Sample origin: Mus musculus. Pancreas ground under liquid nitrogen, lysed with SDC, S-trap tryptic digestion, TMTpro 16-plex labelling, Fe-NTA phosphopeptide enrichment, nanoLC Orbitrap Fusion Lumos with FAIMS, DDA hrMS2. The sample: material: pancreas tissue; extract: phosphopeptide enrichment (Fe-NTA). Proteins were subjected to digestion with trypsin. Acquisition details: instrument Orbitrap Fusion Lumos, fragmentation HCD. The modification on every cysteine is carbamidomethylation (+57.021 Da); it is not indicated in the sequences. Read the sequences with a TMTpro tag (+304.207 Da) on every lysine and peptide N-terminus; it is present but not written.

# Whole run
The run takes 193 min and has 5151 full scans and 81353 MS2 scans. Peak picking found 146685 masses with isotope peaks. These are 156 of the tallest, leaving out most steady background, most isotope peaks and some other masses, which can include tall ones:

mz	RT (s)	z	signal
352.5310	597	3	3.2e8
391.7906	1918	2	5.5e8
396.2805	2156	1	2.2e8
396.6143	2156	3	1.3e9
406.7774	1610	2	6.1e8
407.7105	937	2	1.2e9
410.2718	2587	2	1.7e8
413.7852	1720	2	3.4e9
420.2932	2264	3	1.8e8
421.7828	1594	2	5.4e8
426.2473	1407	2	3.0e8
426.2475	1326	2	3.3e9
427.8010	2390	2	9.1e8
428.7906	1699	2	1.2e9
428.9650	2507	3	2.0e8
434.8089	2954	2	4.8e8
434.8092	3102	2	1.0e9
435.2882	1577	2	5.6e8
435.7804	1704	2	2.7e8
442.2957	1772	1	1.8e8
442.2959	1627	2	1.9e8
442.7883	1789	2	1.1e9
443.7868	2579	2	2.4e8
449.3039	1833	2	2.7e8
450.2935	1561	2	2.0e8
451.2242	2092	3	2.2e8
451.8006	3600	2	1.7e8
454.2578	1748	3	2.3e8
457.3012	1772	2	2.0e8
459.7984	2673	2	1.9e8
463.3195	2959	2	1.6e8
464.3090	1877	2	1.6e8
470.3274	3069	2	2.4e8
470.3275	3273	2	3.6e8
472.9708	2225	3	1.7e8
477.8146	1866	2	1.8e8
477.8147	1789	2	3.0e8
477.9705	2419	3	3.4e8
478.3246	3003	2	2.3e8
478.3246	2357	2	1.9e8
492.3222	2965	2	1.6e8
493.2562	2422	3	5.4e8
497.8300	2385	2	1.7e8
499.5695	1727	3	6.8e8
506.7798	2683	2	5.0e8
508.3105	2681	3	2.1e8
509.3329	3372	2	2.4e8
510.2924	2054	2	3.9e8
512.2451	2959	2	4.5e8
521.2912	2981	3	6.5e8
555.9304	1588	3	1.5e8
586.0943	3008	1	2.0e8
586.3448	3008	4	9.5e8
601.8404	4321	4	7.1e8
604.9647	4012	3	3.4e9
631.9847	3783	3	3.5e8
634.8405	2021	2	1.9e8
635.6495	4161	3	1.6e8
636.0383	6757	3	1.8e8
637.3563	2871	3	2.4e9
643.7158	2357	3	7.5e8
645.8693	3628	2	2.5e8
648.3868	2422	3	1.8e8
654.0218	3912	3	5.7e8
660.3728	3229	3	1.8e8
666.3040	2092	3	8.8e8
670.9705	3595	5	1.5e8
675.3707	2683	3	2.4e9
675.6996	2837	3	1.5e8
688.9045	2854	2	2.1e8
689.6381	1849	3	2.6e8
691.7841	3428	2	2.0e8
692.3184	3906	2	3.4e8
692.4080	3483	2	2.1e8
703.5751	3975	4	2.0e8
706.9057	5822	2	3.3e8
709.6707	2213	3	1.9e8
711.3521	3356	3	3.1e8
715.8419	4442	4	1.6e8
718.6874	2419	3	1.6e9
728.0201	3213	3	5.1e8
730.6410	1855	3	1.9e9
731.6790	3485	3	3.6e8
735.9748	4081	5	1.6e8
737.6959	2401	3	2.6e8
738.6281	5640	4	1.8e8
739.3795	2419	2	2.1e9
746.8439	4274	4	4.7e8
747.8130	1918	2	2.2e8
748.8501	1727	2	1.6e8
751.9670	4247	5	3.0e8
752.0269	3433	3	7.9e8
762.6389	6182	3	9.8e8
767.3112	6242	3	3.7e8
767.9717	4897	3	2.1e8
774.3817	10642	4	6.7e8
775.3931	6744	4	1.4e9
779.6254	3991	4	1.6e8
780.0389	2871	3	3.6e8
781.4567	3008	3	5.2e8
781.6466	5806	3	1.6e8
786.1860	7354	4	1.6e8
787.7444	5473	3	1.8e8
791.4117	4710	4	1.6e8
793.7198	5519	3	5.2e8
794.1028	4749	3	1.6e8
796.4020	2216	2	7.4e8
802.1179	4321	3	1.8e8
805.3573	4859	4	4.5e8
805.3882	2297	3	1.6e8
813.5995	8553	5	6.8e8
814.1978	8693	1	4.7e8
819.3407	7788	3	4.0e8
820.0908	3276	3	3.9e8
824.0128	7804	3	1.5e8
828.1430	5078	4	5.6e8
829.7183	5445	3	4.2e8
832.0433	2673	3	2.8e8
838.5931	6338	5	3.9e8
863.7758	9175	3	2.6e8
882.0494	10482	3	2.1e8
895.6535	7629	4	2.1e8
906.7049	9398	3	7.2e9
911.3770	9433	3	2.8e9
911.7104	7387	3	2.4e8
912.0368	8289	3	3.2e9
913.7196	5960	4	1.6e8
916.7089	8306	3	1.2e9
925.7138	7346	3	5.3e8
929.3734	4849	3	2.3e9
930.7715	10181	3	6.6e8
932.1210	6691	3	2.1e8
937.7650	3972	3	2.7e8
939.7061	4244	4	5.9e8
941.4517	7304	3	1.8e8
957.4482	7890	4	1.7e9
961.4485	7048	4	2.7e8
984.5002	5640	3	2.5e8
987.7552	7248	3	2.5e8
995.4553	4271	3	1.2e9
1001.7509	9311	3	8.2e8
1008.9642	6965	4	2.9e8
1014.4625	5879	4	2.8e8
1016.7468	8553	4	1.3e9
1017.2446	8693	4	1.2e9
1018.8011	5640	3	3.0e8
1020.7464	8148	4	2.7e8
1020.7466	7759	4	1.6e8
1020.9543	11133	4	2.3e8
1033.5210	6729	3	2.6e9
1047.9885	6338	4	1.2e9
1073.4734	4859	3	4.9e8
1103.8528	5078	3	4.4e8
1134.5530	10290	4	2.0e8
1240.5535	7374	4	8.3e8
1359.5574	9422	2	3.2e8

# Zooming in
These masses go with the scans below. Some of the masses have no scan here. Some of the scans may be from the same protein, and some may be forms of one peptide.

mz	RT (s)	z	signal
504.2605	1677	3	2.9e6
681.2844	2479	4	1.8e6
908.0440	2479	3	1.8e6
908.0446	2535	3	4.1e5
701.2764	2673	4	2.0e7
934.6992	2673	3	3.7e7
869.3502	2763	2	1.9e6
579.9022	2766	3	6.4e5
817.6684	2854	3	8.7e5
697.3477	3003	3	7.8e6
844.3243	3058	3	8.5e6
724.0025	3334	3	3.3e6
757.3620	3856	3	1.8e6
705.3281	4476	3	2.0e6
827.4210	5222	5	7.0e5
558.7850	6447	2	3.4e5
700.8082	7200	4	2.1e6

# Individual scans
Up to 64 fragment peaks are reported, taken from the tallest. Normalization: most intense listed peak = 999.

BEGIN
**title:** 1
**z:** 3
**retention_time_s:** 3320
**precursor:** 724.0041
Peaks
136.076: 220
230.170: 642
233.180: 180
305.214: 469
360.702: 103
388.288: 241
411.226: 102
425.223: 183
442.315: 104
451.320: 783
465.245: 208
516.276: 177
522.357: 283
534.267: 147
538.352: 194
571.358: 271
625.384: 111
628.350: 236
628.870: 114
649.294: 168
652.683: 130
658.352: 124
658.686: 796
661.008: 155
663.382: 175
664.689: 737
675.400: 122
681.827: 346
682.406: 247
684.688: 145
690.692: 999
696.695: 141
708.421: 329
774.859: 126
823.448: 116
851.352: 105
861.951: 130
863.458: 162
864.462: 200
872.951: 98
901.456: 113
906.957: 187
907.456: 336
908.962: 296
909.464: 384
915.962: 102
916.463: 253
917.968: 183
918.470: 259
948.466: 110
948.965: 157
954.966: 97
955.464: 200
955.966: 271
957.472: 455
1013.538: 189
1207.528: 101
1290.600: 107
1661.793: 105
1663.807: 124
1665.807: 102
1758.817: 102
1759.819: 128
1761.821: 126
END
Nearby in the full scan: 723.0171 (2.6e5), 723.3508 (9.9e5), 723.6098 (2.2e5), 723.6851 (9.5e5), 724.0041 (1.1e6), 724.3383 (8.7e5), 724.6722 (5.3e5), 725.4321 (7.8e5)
Assignment: CS[Phospho]DS[Phospho]DEEKK, probability 90%
Labelled peaks:
| m/z | ion |
|---|---|
| 305.214 | whole tag |
| 442.315 | y(2) 2+ |
| 451.320 | y(1) |
| 465.245 | b(1) |
| 534.267 | b(2)-H3PO4 |
| 571.358 | y(4) 2+ |
| 628.870 | y(5) 2+ |
| 649.294 | b(3)-H3PO4 |
| 663.382 | y(6)-H3PO4 2+ |

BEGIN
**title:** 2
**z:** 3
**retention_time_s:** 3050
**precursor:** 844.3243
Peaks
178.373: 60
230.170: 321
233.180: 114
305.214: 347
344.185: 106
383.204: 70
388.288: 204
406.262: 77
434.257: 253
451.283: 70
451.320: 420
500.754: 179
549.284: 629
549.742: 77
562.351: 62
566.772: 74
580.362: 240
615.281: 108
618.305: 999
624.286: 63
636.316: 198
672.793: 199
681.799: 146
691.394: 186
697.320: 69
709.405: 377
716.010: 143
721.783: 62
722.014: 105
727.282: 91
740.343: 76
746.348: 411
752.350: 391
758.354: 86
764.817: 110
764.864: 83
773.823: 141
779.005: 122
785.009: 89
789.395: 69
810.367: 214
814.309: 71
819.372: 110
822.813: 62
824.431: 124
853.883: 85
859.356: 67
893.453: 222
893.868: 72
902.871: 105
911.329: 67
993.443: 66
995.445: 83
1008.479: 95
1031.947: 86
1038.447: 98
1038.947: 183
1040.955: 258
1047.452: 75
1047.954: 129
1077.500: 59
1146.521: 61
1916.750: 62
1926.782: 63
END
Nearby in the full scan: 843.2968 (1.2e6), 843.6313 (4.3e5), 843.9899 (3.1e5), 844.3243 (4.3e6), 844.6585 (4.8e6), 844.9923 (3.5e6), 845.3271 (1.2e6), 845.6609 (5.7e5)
Assignment: EDS[Phospho]PERCS[Phospho]DS[Phospho]DEEK, probability 90%
Labelled peaks:
| m/z | ion |
|---|---|
| 305.214 | whole tag |
| 383.204 | internal-PER |
| 406.262 | a(1) |
| 434.257 | b(1) |
| 451.320 | y(1) |
| 500.754 | b(6)-H3PO4 2+ |
| 549.284 | b(2) |
| 549.742 | b(6) 2+ |
| 562.351 | y(2)-H2O |
| 580.362 | y(2) |
| 618.305 | b(3)-H3PO4 |
| 691.394 | y(3)-H2O |
| 709.405 | y(3) |
| 721.783 | b(9)-H3PO4 2+ |
| 824.431 | y(4) |
| 859.356 | y(11)-H3PO4 2+ |
| 893.453 | y(5)-H3PO4 |
| 1008.479 | y(6)-H3PO4 |

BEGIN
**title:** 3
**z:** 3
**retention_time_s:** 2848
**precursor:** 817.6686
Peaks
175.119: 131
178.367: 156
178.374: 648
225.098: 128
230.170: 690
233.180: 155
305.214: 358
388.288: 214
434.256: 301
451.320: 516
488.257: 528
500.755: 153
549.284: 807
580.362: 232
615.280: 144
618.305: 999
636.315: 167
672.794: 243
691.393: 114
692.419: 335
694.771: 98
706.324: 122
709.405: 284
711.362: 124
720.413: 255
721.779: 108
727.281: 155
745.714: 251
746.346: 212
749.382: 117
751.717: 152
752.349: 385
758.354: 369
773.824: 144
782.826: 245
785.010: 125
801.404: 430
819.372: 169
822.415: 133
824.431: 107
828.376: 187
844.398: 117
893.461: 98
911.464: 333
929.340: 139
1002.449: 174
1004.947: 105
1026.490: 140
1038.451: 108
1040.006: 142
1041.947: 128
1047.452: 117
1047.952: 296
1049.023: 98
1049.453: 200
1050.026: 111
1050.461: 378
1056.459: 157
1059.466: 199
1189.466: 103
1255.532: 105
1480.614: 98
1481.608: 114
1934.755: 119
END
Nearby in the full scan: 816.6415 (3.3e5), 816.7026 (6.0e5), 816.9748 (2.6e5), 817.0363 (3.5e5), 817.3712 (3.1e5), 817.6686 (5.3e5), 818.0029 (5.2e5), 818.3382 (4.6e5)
Against scan 2, the neutral mass is about 79.97 Da lighter. The peaks in common include that scan's b(1), b(2), y(1), y(2), y(3) and y(4).
Assignment: EDS[Phospho]PERCS[Phospho]DSDEEK, probability 99%
Labelled peaks:
| m/z | ion |
|---|---|
| 305.214 | whole tag |
| 434.256 | b(1) |
| 451.320 | y(1) |
| 500.755 | b(6)-H3PO4 2+ |
| 549.284 | b(2) |
| 580.362 | y(2) |
| 618.305 | b(3)-H3PO4 |
| 691.393 | y(3)-H2O |
| 706.324 | y(9)-H3PO4 2+ |
| 709.405 | y(3) |
| 721.779 | b(9)-H3PO4 2+ |
| 785.010 | parent-H3PO4 3+ |
| 819.372 | y(11)-H3PO4 2+ |
| 824.431 | y(4) |
| 844.398 | b(5)-H3PO4 |
| 893.461 | y(5)-H2O |
| 911.464 | y(5) |
| 1026.490 | y(6) |
| 1255.532 | y(8)-H3PO4 |

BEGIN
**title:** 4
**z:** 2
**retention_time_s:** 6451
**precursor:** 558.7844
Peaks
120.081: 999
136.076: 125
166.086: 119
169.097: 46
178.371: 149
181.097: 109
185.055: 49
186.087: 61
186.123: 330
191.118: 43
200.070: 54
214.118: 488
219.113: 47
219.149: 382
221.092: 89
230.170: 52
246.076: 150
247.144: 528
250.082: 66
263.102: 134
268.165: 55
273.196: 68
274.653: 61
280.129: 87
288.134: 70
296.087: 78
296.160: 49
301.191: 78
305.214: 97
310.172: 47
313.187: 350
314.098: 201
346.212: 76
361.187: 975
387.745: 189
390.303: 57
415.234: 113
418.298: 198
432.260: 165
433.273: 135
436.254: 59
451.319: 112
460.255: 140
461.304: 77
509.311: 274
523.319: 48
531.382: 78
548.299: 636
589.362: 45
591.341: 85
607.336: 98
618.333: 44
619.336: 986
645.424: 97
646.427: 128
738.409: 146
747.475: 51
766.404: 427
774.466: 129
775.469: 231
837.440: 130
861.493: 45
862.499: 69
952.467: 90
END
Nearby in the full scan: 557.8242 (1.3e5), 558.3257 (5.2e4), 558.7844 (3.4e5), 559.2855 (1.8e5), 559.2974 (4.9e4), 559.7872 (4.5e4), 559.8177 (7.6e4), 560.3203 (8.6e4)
Assignment: QDAFANF, probability 99%
Labelled peaks:
| m/z | ion |
|---|---|
| 120.081 | Imm-F |
| 166.086 | y(1) |
| 263.102 | y(2)-NH3 |
| 280.129 | y(2) |
| 305.214 | whole tag |
| 433.273 | b(1) |
| 548.299 | b(2) |
| 591.341 | a(3) |
| 619.336 | b(3) |
| 738.409 | a(4) |
| 766.404 | b(4) |
| 837.440 | b(5) |

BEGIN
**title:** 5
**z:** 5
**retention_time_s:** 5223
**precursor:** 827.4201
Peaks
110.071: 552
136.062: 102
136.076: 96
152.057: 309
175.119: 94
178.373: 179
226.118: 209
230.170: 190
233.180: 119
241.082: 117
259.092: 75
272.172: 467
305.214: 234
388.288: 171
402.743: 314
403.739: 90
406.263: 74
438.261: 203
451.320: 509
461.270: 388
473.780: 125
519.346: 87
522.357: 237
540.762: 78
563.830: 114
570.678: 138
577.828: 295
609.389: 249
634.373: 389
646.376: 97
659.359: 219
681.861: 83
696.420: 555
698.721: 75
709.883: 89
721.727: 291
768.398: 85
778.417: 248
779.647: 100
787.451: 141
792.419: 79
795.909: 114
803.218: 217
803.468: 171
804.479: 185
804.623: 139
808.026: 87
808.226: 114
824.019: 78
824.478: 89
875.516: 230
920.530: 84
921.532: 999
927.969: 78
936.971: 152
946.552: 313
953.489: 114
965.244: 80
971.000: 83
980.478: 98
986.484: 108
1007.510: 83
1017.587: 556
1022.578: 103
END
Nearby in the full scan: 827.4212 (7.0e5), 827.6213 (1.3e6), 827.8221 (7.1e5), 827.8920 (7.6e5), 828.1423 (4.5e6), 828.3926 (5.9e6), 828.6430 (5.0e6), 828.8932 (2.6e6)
Assignment: TIDLGAAAHYTGDKAS[Phospho]PDQNASTHTPQSSAK, probability 70%; or TIDLGAAAHYTGDKASPDQNAS[Phospho]THTPQSSAK, probability 15%; or TIDLGAAAHYTGDKASPDQNAST[Phospho]HTPQSSAK, probability 5%
Labelled peaks under the best match:
| m/z | ion |
|---|---|
| 110.071 | Imm-H |
| 136.076 | Imm-Y |
| 226.118 | internal-PQ |
| 305.214 | whole tag |
| 403.739 | y(5)-H2O 2+ |
| 406.263 | b(1) |
| 451.320 | y(1) |
| 461.270 | y(6) 2+ |
| 519.346 | b(2) |
| 522.357 | y(2) |
| 577.828 | b(9) 2+ |
| 609.389 | y(3) |
| 634.373 | b(3) |
| 659.359 | b(10) 2+ |
| 696.420 | y(4) |
| 698.721 | b(15) 3+ |
| 709.883 | b(11) 2+ |
| 768.398 | internal-KAS[Phospho]P |
| 795.909 | b(13) 2+ |
| 804.479 | b(5) |
| 824.019 | parent-NH3 5+ |
| 824.478 | y(5) |
| 875.516 | b(6) |
| 921.532 | y(6) |
| 927.969 | y(15)-H2O 2+ |
| 936.971 | y(15) 2+ |
| 946.552 | b(7) |
| 1017.587 | b(8) |
| 1022.578 | y(7) |

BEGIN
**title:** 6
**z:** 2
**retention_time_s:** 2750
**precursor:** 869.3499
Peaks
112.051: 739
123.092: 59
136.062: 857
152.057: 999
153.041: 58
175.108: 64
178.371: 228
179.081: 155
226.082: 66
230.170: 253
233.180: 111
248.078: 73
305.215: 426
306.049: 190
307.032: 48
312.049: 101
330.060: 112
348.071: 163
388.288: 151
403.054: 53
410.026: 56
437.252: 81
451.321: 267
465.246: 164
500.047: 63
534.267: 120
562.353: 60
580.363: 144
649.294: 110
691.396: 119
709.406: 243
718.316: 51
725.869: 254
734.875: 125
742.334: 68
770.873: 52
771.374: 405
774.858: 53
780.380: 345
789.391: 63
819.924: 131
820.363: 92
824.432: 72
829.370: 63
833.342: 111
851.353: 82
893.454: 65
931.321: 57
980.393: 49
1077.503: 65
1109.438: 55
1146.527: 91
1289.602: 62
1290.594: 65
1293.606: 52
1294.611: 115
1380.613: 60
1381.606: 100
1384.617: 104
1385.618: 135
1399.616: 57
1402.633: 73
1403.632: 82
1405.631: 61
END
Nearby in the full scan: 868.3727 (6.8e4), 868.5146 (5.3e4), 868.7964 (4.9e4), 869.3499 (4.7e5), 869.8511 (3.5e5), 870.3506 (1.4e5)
Against scan 3, this peptide measures about 713.30 Da lighter. The peaks in common include that scan's y(1), y(2), y(3) and y(4).
Assignment: CS[Phospho]DS[Phospho]DEEK, probability 99%
Labelled peaks:
| m/z | ion |
|---|---|
| 305.215 | whole tag |
| 437.252 | a(1) |
| 451.321 | y(1) |
| 465.246 | b(1) |
| 534.267 | b(2)-H3PO4 |
| 562.353 | y(2)-H2O |
| 580.363 | y(2) |
| 649.294 | b(3)-H3PO4 |
| 691.396 | y(3)-H2O |
| 709.406 | y(3) |
| 820.363 | parent-H3PO4 2+ |
| 824.432 | y(4) |
| 893.454 | y(5)-H3PO4 |
| 931.321 | b(5)-H3PO4 |

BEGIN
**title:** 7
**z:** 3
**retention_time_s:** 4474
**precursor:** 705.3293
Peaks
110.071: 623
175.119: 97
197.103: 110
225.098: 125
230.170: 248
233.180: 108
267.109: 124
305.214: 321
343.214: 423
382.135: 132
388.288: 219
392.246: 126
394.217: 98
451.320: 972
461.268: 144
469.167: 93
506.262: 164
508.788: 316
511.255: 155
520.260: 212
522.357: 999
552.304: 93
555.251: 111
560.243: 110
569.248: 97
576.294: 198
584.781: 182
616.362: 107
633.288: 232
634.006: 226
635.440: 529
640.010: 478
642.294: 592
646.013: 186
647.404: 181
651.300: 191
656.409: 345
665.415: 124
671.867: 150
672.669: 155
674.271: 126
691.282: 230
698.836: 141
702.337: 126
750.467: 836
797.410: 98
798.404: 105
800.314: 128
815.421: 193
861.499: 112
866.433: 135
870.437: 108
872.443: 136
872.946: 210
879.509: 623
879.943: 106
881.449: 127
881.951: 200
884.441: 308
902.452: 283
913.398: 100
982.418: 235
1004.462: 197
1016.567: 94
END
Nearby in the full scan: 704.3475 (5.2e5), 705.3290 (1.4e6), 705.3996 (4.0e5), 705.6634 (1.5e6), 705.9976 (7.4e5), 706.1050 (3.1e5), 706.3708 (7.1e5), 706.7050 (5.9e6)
Assignment: SS[Phospho]DGS[Phospho]LSHEDLAK, probability 95%
Labelled peaks:
| m/z | ion |
|---|---|
| 110.071 | Imm-H |
| 197.103 | internal-SH-CO |
| 225.098 | internal-SH |
| 267.109 | internal-HE |
| 305.214 | whole tag |
| 382.135 | internal-HED |
| 392.246 | b(1) |
| 451.320 | y(1) |
| 461.268 | b(2)-H3PO4 |
| 469.167 | internal-SHED |
| 508.788 | y(6) 2+ |
| 522.357 | y(2) |
| 552.304 | y(7) 2+ |
| 569.248 | b(8)-H3PO4 2+ |
| 576.294 | b(3)-H3PO4 |
| 635.440 | y(3) |
| 671.867 | y(10)-H3PO4 2+ |
| 672.669 | parent-H3PO4 3+ |
| 674.271 | b(3) |
| 691.282 | b(10)-H3PO4 2+ |
| 750.467 | y(4) |
| 800.314 | b(5)-H3PO4 |
| 861.499 | y(5)-H2O |
| 879.509 | y(5) |
| 913.398 | b(6)-H3PO4 |
| 1016.567 | y(6) |

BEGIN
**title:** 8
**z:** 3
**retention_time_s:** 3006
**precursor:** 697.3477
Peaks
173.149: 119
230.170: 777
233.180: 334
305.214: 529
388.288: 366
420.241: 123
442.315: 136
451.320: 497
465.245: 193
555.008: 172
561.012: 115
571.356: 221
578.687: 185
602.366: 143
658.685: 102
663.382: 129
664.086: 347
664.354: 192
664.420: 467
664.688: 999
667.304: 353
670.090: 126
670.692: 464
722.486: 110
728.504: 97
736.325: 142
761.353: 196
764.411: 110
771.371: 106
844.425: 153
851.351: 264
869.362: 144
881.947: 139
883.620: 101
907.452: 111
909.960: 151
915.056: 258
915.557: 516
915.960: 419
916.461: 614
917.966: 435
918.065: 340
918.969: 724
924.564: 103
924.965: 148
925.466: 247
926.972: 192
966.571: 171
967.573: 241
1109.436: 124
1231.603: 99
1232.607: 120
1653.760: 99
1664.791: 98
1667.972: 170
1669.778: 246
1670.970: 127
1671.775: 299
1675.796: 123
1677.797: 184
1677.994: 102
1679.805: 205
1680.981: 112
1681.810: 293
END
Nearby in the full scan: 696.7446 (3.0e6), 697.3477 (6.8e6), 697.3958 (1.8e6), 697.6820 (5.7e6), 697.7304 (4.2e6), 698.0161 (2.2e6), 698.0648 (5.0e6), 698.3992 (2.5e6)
Against scan 1, the neutral mass is about 79.97 Da lighter. The peaks in common include scan 1's b(1), y(1), y(2) 2+ and y(4) 2+.
Assignment: CSDS[Phospho]DEEKK, probability 99%
Labelled peaks:
| m/z | ion |
|---|---|
| 305.214 | whole tag |
| 442.315 | y(2) 2+ |
| 451.320 | y(1) |
| 465.245 | b(1) |
| 571.356 | y(4) 2+ |
| 663.382 | y(6)-H3PO4 2+ |
| 664.688 | parent-H3PO4 3+ |
| 667.304 | b(3) |
| 736.325 | b(4)-H3PO4 |
| 764.411 | y(8)-H3PO4 2+ |
| 771.371 | b(8)-H3PO4 2+ |
| 851.351 | b(5)-H3PO4 |
| 883.620 | y(2) |
| 1109.436 | b(7)-H3PO4 |

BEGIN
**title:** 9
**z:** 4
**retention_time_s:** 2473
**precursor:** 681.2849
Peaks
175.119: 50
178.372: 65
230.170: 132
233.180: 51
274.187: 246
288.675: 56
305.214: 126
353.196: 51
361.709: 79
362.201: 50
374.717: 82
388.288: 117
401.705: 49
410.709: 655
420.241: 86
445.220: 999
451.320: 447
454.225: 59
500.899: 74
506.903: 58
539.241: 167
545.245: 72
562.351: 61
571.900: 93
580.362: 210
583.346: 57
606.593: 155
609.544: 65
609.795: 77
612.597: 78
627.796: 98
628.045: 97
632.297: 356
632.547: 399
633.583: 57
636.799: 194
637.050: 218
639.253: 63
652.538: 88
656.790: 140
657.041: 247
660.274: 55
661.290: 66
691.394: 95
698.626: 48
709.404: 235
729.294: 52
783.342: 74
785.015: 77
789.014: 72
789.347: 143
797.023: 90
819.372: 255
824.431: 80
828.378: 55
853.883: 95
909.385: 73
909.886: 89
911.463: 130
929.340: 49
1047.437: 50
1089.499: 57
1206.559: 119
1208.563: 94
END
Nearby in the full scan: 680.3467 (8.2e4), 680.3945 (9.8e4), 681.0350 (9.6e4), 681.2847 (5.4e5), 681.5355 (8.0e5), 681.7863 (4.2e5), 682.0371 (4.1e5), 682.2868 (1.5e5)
Relative to scan 2, the neutral mass is about 191.16 Da heavier. The peaks in common include that scan's y(1), y(2), y(3) and y(4).
Assignment: DREDS[Phospho]PERCS[Phospho]DSDEEK, probability 90%; or DREDS[Phospho]PERCSDS[Phospho]DEEK, probability 10%
Labelled peaks under the best match:
| m/z | ion |
|---|---|
| 288.675 | b(2) 2+ |
| 305.214 | whole tag |
| 353.196 | b(3) 2+ |
| 401.705 | b(4)-H2O 2+ |
| 410.709 | b(4) 2+ |
| 420.241 | b(1) |
| 445.220 | b(5)-H3PO4 2+ |
| 451.320 | y(1) |
| 562.351 | y(2)-H2O |
| 580.362 | y(2) |
| 656.790 | parent-H3PO4 4+ |
| 657.041 | parent-H3PO4 4+ iso1 |
| 691.394 | y(3)-H2O |
| 709.404 | y(3) |
| 819.372 | y(11)-H3PO4 2+ |
| 824.431 | y(4) |
| 911.463 | y(5) |

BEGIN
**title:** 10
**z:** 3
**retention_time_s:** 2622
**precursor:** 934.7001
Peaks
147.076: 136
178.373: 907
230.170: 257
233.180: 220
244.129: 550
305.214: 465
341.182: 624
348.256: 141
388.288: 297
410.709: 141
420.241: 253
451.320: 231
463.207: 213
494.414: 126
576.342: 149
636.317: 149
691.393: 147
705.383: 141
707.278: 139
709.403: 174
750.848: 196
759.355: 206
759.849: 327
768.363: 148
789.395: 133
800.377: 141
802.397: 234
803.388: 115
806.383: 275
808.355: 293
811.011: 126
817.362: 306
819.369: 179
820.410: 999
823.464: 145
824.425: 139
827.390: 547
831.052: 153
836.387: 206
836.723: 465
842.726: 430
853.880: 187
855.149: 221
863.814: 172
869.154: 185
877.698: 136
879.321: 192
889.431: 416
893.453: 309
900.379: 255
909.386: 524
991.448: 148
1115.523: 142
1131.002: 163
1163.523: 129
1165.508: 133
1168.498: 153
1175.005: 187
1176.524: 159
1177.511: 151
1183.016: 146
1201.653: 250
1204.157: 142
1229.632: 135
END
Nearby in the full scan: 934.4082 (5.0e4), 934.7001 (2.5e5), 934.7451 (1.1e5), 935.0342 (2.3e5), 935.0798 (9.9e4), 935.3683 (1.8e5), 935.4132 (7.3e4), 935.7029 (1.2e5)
Compared with scan 9, the neutral mass is about 79.97 Da heavier. Recurring here: scan 9's b(1), b(4) 2+, y(1), y(3) and y(4).
Assignment: DREDS[Phospho]PERCS[Phospho]DS[Phospho]DEEK, probability 95%
Labelled peaks:
| m/z | ion |
|---|---|
| 305.214 | whole tag |
| 410.709 | b(4) 2+ |
| 420.241 | b(1) |
| 451.320 | y(1) |
| 576.342 | b(2) |
| 636.317 | b(8)-H3PO4 2+ |
| 691.393 | y(3)-H2O |
| 705.383 | b(3) |
| 709.403 | y(3) |
| 802.397 | b(4)-H2O |
| 803.388 | b(4)-NH3 |
| 820.410 | b(4) |
| 824.425 | y(4) |
| 889.431 | b(5)-H3PO4 |
| 893.453 | y(5)-H3PO4 |
| 1115.523 | b(7)-H3PO4 |

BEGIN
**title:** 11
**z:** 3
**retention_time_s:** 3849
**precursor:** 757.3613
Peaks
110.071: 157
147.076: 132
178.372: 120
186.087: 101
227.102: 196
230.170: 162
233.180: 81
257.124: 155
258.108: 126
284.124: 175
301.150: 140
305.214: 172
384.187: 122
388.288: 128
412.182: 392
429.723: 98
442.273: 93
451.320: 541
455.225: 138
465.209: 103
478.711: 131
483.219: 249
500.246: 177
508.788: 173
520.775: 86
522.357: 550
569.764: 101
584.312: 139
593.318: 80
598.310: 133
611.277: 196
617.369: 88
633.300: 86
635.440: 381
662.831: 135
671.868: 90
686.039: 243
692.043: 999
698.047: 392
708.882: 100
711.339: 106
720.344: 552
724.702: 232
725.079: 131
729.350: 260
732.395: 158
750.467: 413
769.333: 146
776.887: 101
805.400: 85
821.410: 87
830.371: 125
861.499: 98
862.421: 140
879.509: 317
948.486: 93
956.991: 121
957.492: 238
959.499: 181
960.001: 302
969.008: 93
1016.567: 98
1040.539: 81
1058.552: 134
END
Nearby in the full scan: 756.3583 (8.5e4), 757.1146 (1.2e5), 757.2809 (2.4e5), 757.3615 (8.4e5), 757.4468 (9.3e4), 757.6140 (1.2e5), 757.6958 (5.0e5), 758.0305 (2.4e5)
Relative to scan 7, the neutral mass is about 156.10 Da heavier. Recurring here: scan 7's y(1), y(2), y(3), y(4), y(5), y(6) and y(6) 2+. Shifted by that mass: scan 7's b(3) to 830.371 (b(4) here).
Assignment: RS[Phospho]SDGS[Phospho]LSHEDLAK, probability 65%; or RSS[Phospho]DGS[Phospho]LSHEDLAK, probability 30%
Labelled peaks under the best match:
| m/z | ion |
|---|---|
| 110.071 | Imm-H |
| 305.214 | whole tag |
| 451.320 | y(1) |
| 478.711 | b(6)-H3PO4 2+ |
| 508.788 | y(6) 2+ |
| 522.357 | y(2) |
| 617.369 | b(3)-H3PO4 |
| 635.440 | y(3) |
| 671.868 | y(10)-H3PO4 2+ |
| 724.702 | parent-H3PO4 3+ |
| 732.395 | b(4)-H3PO4 |
| 750.467 | y(4) |
| 769.333 | b(11)-H3PO4 2+ |
| 830.371 | b(4) |
| 861.499 | y(5)-H2O |
| 879.509 | y(5) |
| 1016.567 | y(6) |

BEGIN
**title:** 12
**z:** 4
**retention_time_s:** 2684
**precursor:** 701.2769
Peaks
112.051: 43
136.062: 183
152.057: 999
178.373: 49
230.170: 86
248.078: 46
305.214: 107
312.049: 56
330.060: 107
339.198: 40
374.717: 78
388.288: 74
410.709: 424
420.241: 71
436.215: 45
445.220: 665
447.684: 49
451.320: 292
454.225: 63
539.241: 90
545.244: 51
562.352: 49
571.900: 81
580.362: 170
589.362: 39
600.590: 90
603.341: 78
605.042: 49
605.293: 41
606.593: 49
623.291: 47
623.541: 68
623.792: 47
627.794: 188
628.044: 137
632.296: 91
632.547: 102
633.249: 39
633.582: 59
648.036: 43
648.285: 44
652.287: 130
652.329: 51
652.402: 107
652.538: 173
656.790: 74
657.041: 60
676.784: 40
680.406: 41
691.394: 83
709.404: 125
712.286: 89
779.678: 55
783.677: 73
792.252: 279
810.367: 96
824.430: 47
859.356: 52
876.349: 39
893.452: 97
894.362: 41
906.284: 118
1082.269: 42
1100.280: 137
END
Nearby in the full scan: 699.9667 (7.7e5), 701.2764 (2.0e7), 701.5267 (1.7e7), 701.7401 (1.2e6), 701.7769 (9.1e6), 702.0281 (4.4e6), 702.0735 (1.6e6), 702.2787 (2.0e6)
Same neutral mass as scan 10, at another charge. The peaks in common include that scan's b(1), b(4) 2+, y(1), y(3) and y(4).
Assignment: DREDS[Phospho]PERCS[Phospho]DS[Phospho]DEEK, probability 98%
Labelled peaks:
| m/z | ion |
|---|---|
| 305.214 | whole tag |
| 410.709 | b(4) 2+ |
| 420.241 | b(1) |
| 445.220 | b(5)-H3PO4 2+ |
| 451.320 | y(1) |
| 562.352 | y(2)-H2O |
| 580.362 | y(2) |
| 676.784 | parent-H3PO4 4+ |
| 691.394 | y(3)-H2O |
| 709.404 | y(3) |
| 824.430 | y(4) |
| 859.356 | y(11)-H3PO4 2+ |
| 893.452 | y(5)-H3PO4 |

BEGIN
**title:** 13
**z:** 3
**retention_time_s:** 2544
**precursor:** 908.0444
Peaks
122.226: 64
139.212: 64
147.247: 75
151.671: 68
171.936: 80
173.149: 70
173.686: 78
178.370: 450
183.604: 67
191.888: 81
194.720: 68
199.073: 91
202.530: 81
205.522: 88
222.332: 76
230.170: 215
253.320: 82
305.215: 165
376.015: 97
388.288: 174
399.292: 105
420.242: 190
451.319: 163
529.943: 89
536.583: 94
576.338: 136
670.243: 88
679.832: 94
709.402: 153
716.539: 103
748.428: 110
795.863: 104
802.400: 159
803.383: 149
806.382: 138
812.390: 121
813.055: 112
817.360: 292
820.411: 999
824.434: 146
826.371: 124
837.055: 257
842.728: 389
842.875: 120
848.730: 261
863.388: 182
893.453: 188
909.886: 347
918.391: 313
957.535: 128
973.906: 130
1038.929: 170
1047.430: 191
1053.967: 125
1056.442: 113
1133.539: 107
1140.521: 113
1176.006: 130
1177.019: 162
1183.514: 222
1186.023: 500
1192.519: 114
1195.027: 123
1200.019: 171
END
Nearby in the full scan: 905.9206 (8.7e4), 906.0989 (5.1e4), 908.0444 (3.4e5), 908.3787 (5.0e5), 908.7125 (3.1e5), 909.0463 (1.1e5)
The same neutral mass as scan 9, at another charge. A modification may sit on another residue here, which would move the fragments between the two sites. The peaks in common include that scan's b(1), y(1), y(3) and y(4).
Assignment: DREDSPERCS[Phospho]DS[Phospho]DEEK, probability 65%; or DREDS[Phospho]PERCSDS[Phospho]DEEK, probability 35%
Labelled peaks under the best match:
| m/z | ion |
|---|---|
| 305.215 | whole tag |
| 420.242 | b(1) |
| 451.319 | y(1) |
| 576.338 | b(2) |
| 709.402 | y(3) |
| 802.400 | b(4)-H2O |
| 803.383 | b(4)-NH3 |
| 817.360 | b(11)-H3PO4 2+ |
| 820.411 | b(4) |
| 824.434 | y(4) |
| 893.453 | y(5)-H3PO4 |
| 1133.539 | b(7) |

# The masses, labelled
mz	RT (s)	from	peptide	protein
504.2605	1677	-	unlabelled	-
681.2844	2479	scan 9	DREDS[Phospho]PERCS[Phospho]DSDEEK (site uncertain)	Clint1
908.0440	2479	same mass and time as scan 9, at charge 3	DREDS[Phospho]PERCS[Phospho]DSDEEK (site uncertain)	Clint1
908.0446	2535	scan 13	DREDSPERCS[Phospho]DS[Phospho]DEEK (site uncertain)	Clint1
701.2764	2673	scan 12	DREDS[Phospho]PERCS[Phospho]DS[Phospho]DEEK	Clint1
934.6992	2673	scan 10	DREDS[Phospho]PERCS[Phospho]DS[Phospho]DEEK	Clint1
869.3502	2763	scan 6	CS[Phospho]DS[Phospho]DEEK	Clint1
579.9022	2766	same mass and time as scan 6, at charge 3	CS[Phospho]DS[Phospho]DEEK	Clint1
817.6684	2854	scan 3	EDS[Phospho]PERCS[Phospho]DSDEEK	Clint1
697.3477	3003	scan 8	CSDS[Phospho]DEEKK	Clint1
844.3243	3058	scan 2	EDS[Phospho]PERCS[Phospho]DS[Phospho]DEEK	Clint1
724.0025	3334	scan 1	CS[Phospho]DS[Phospho]DEEKK	Clint1
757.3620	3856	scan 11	RS[Phospho]SDGS[Phospho]LSHEDLAK (site uncertain)	Ppfia1
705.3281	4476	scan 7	SS[Phospho]DGS[Phospho]LSHEDLAK	Ppfia1
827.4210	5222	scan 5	TIDLGAAAHYTGDKAS[Phospho]PDQNASTHTPQSSAK (site uncertain)	Clint1
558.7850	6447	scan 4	QDAFANF	Clint1
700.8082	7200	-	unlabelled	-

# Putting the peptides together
- Scans 1, 2, 3, 4, 5, 6, 8, 9, 10, 12 and 13: 6 peptides of Clathrin interactor 1 (Clint1, Q99KN9). These scans cover residues 231-247, 292-322 and 620-626 of its 631 residues.
- Scans 7 and 11: 2 peptides of Liprin-alpha 1 (Ppfia1, B8QI33). These scans cover residues 237-250 of its 1267 residues.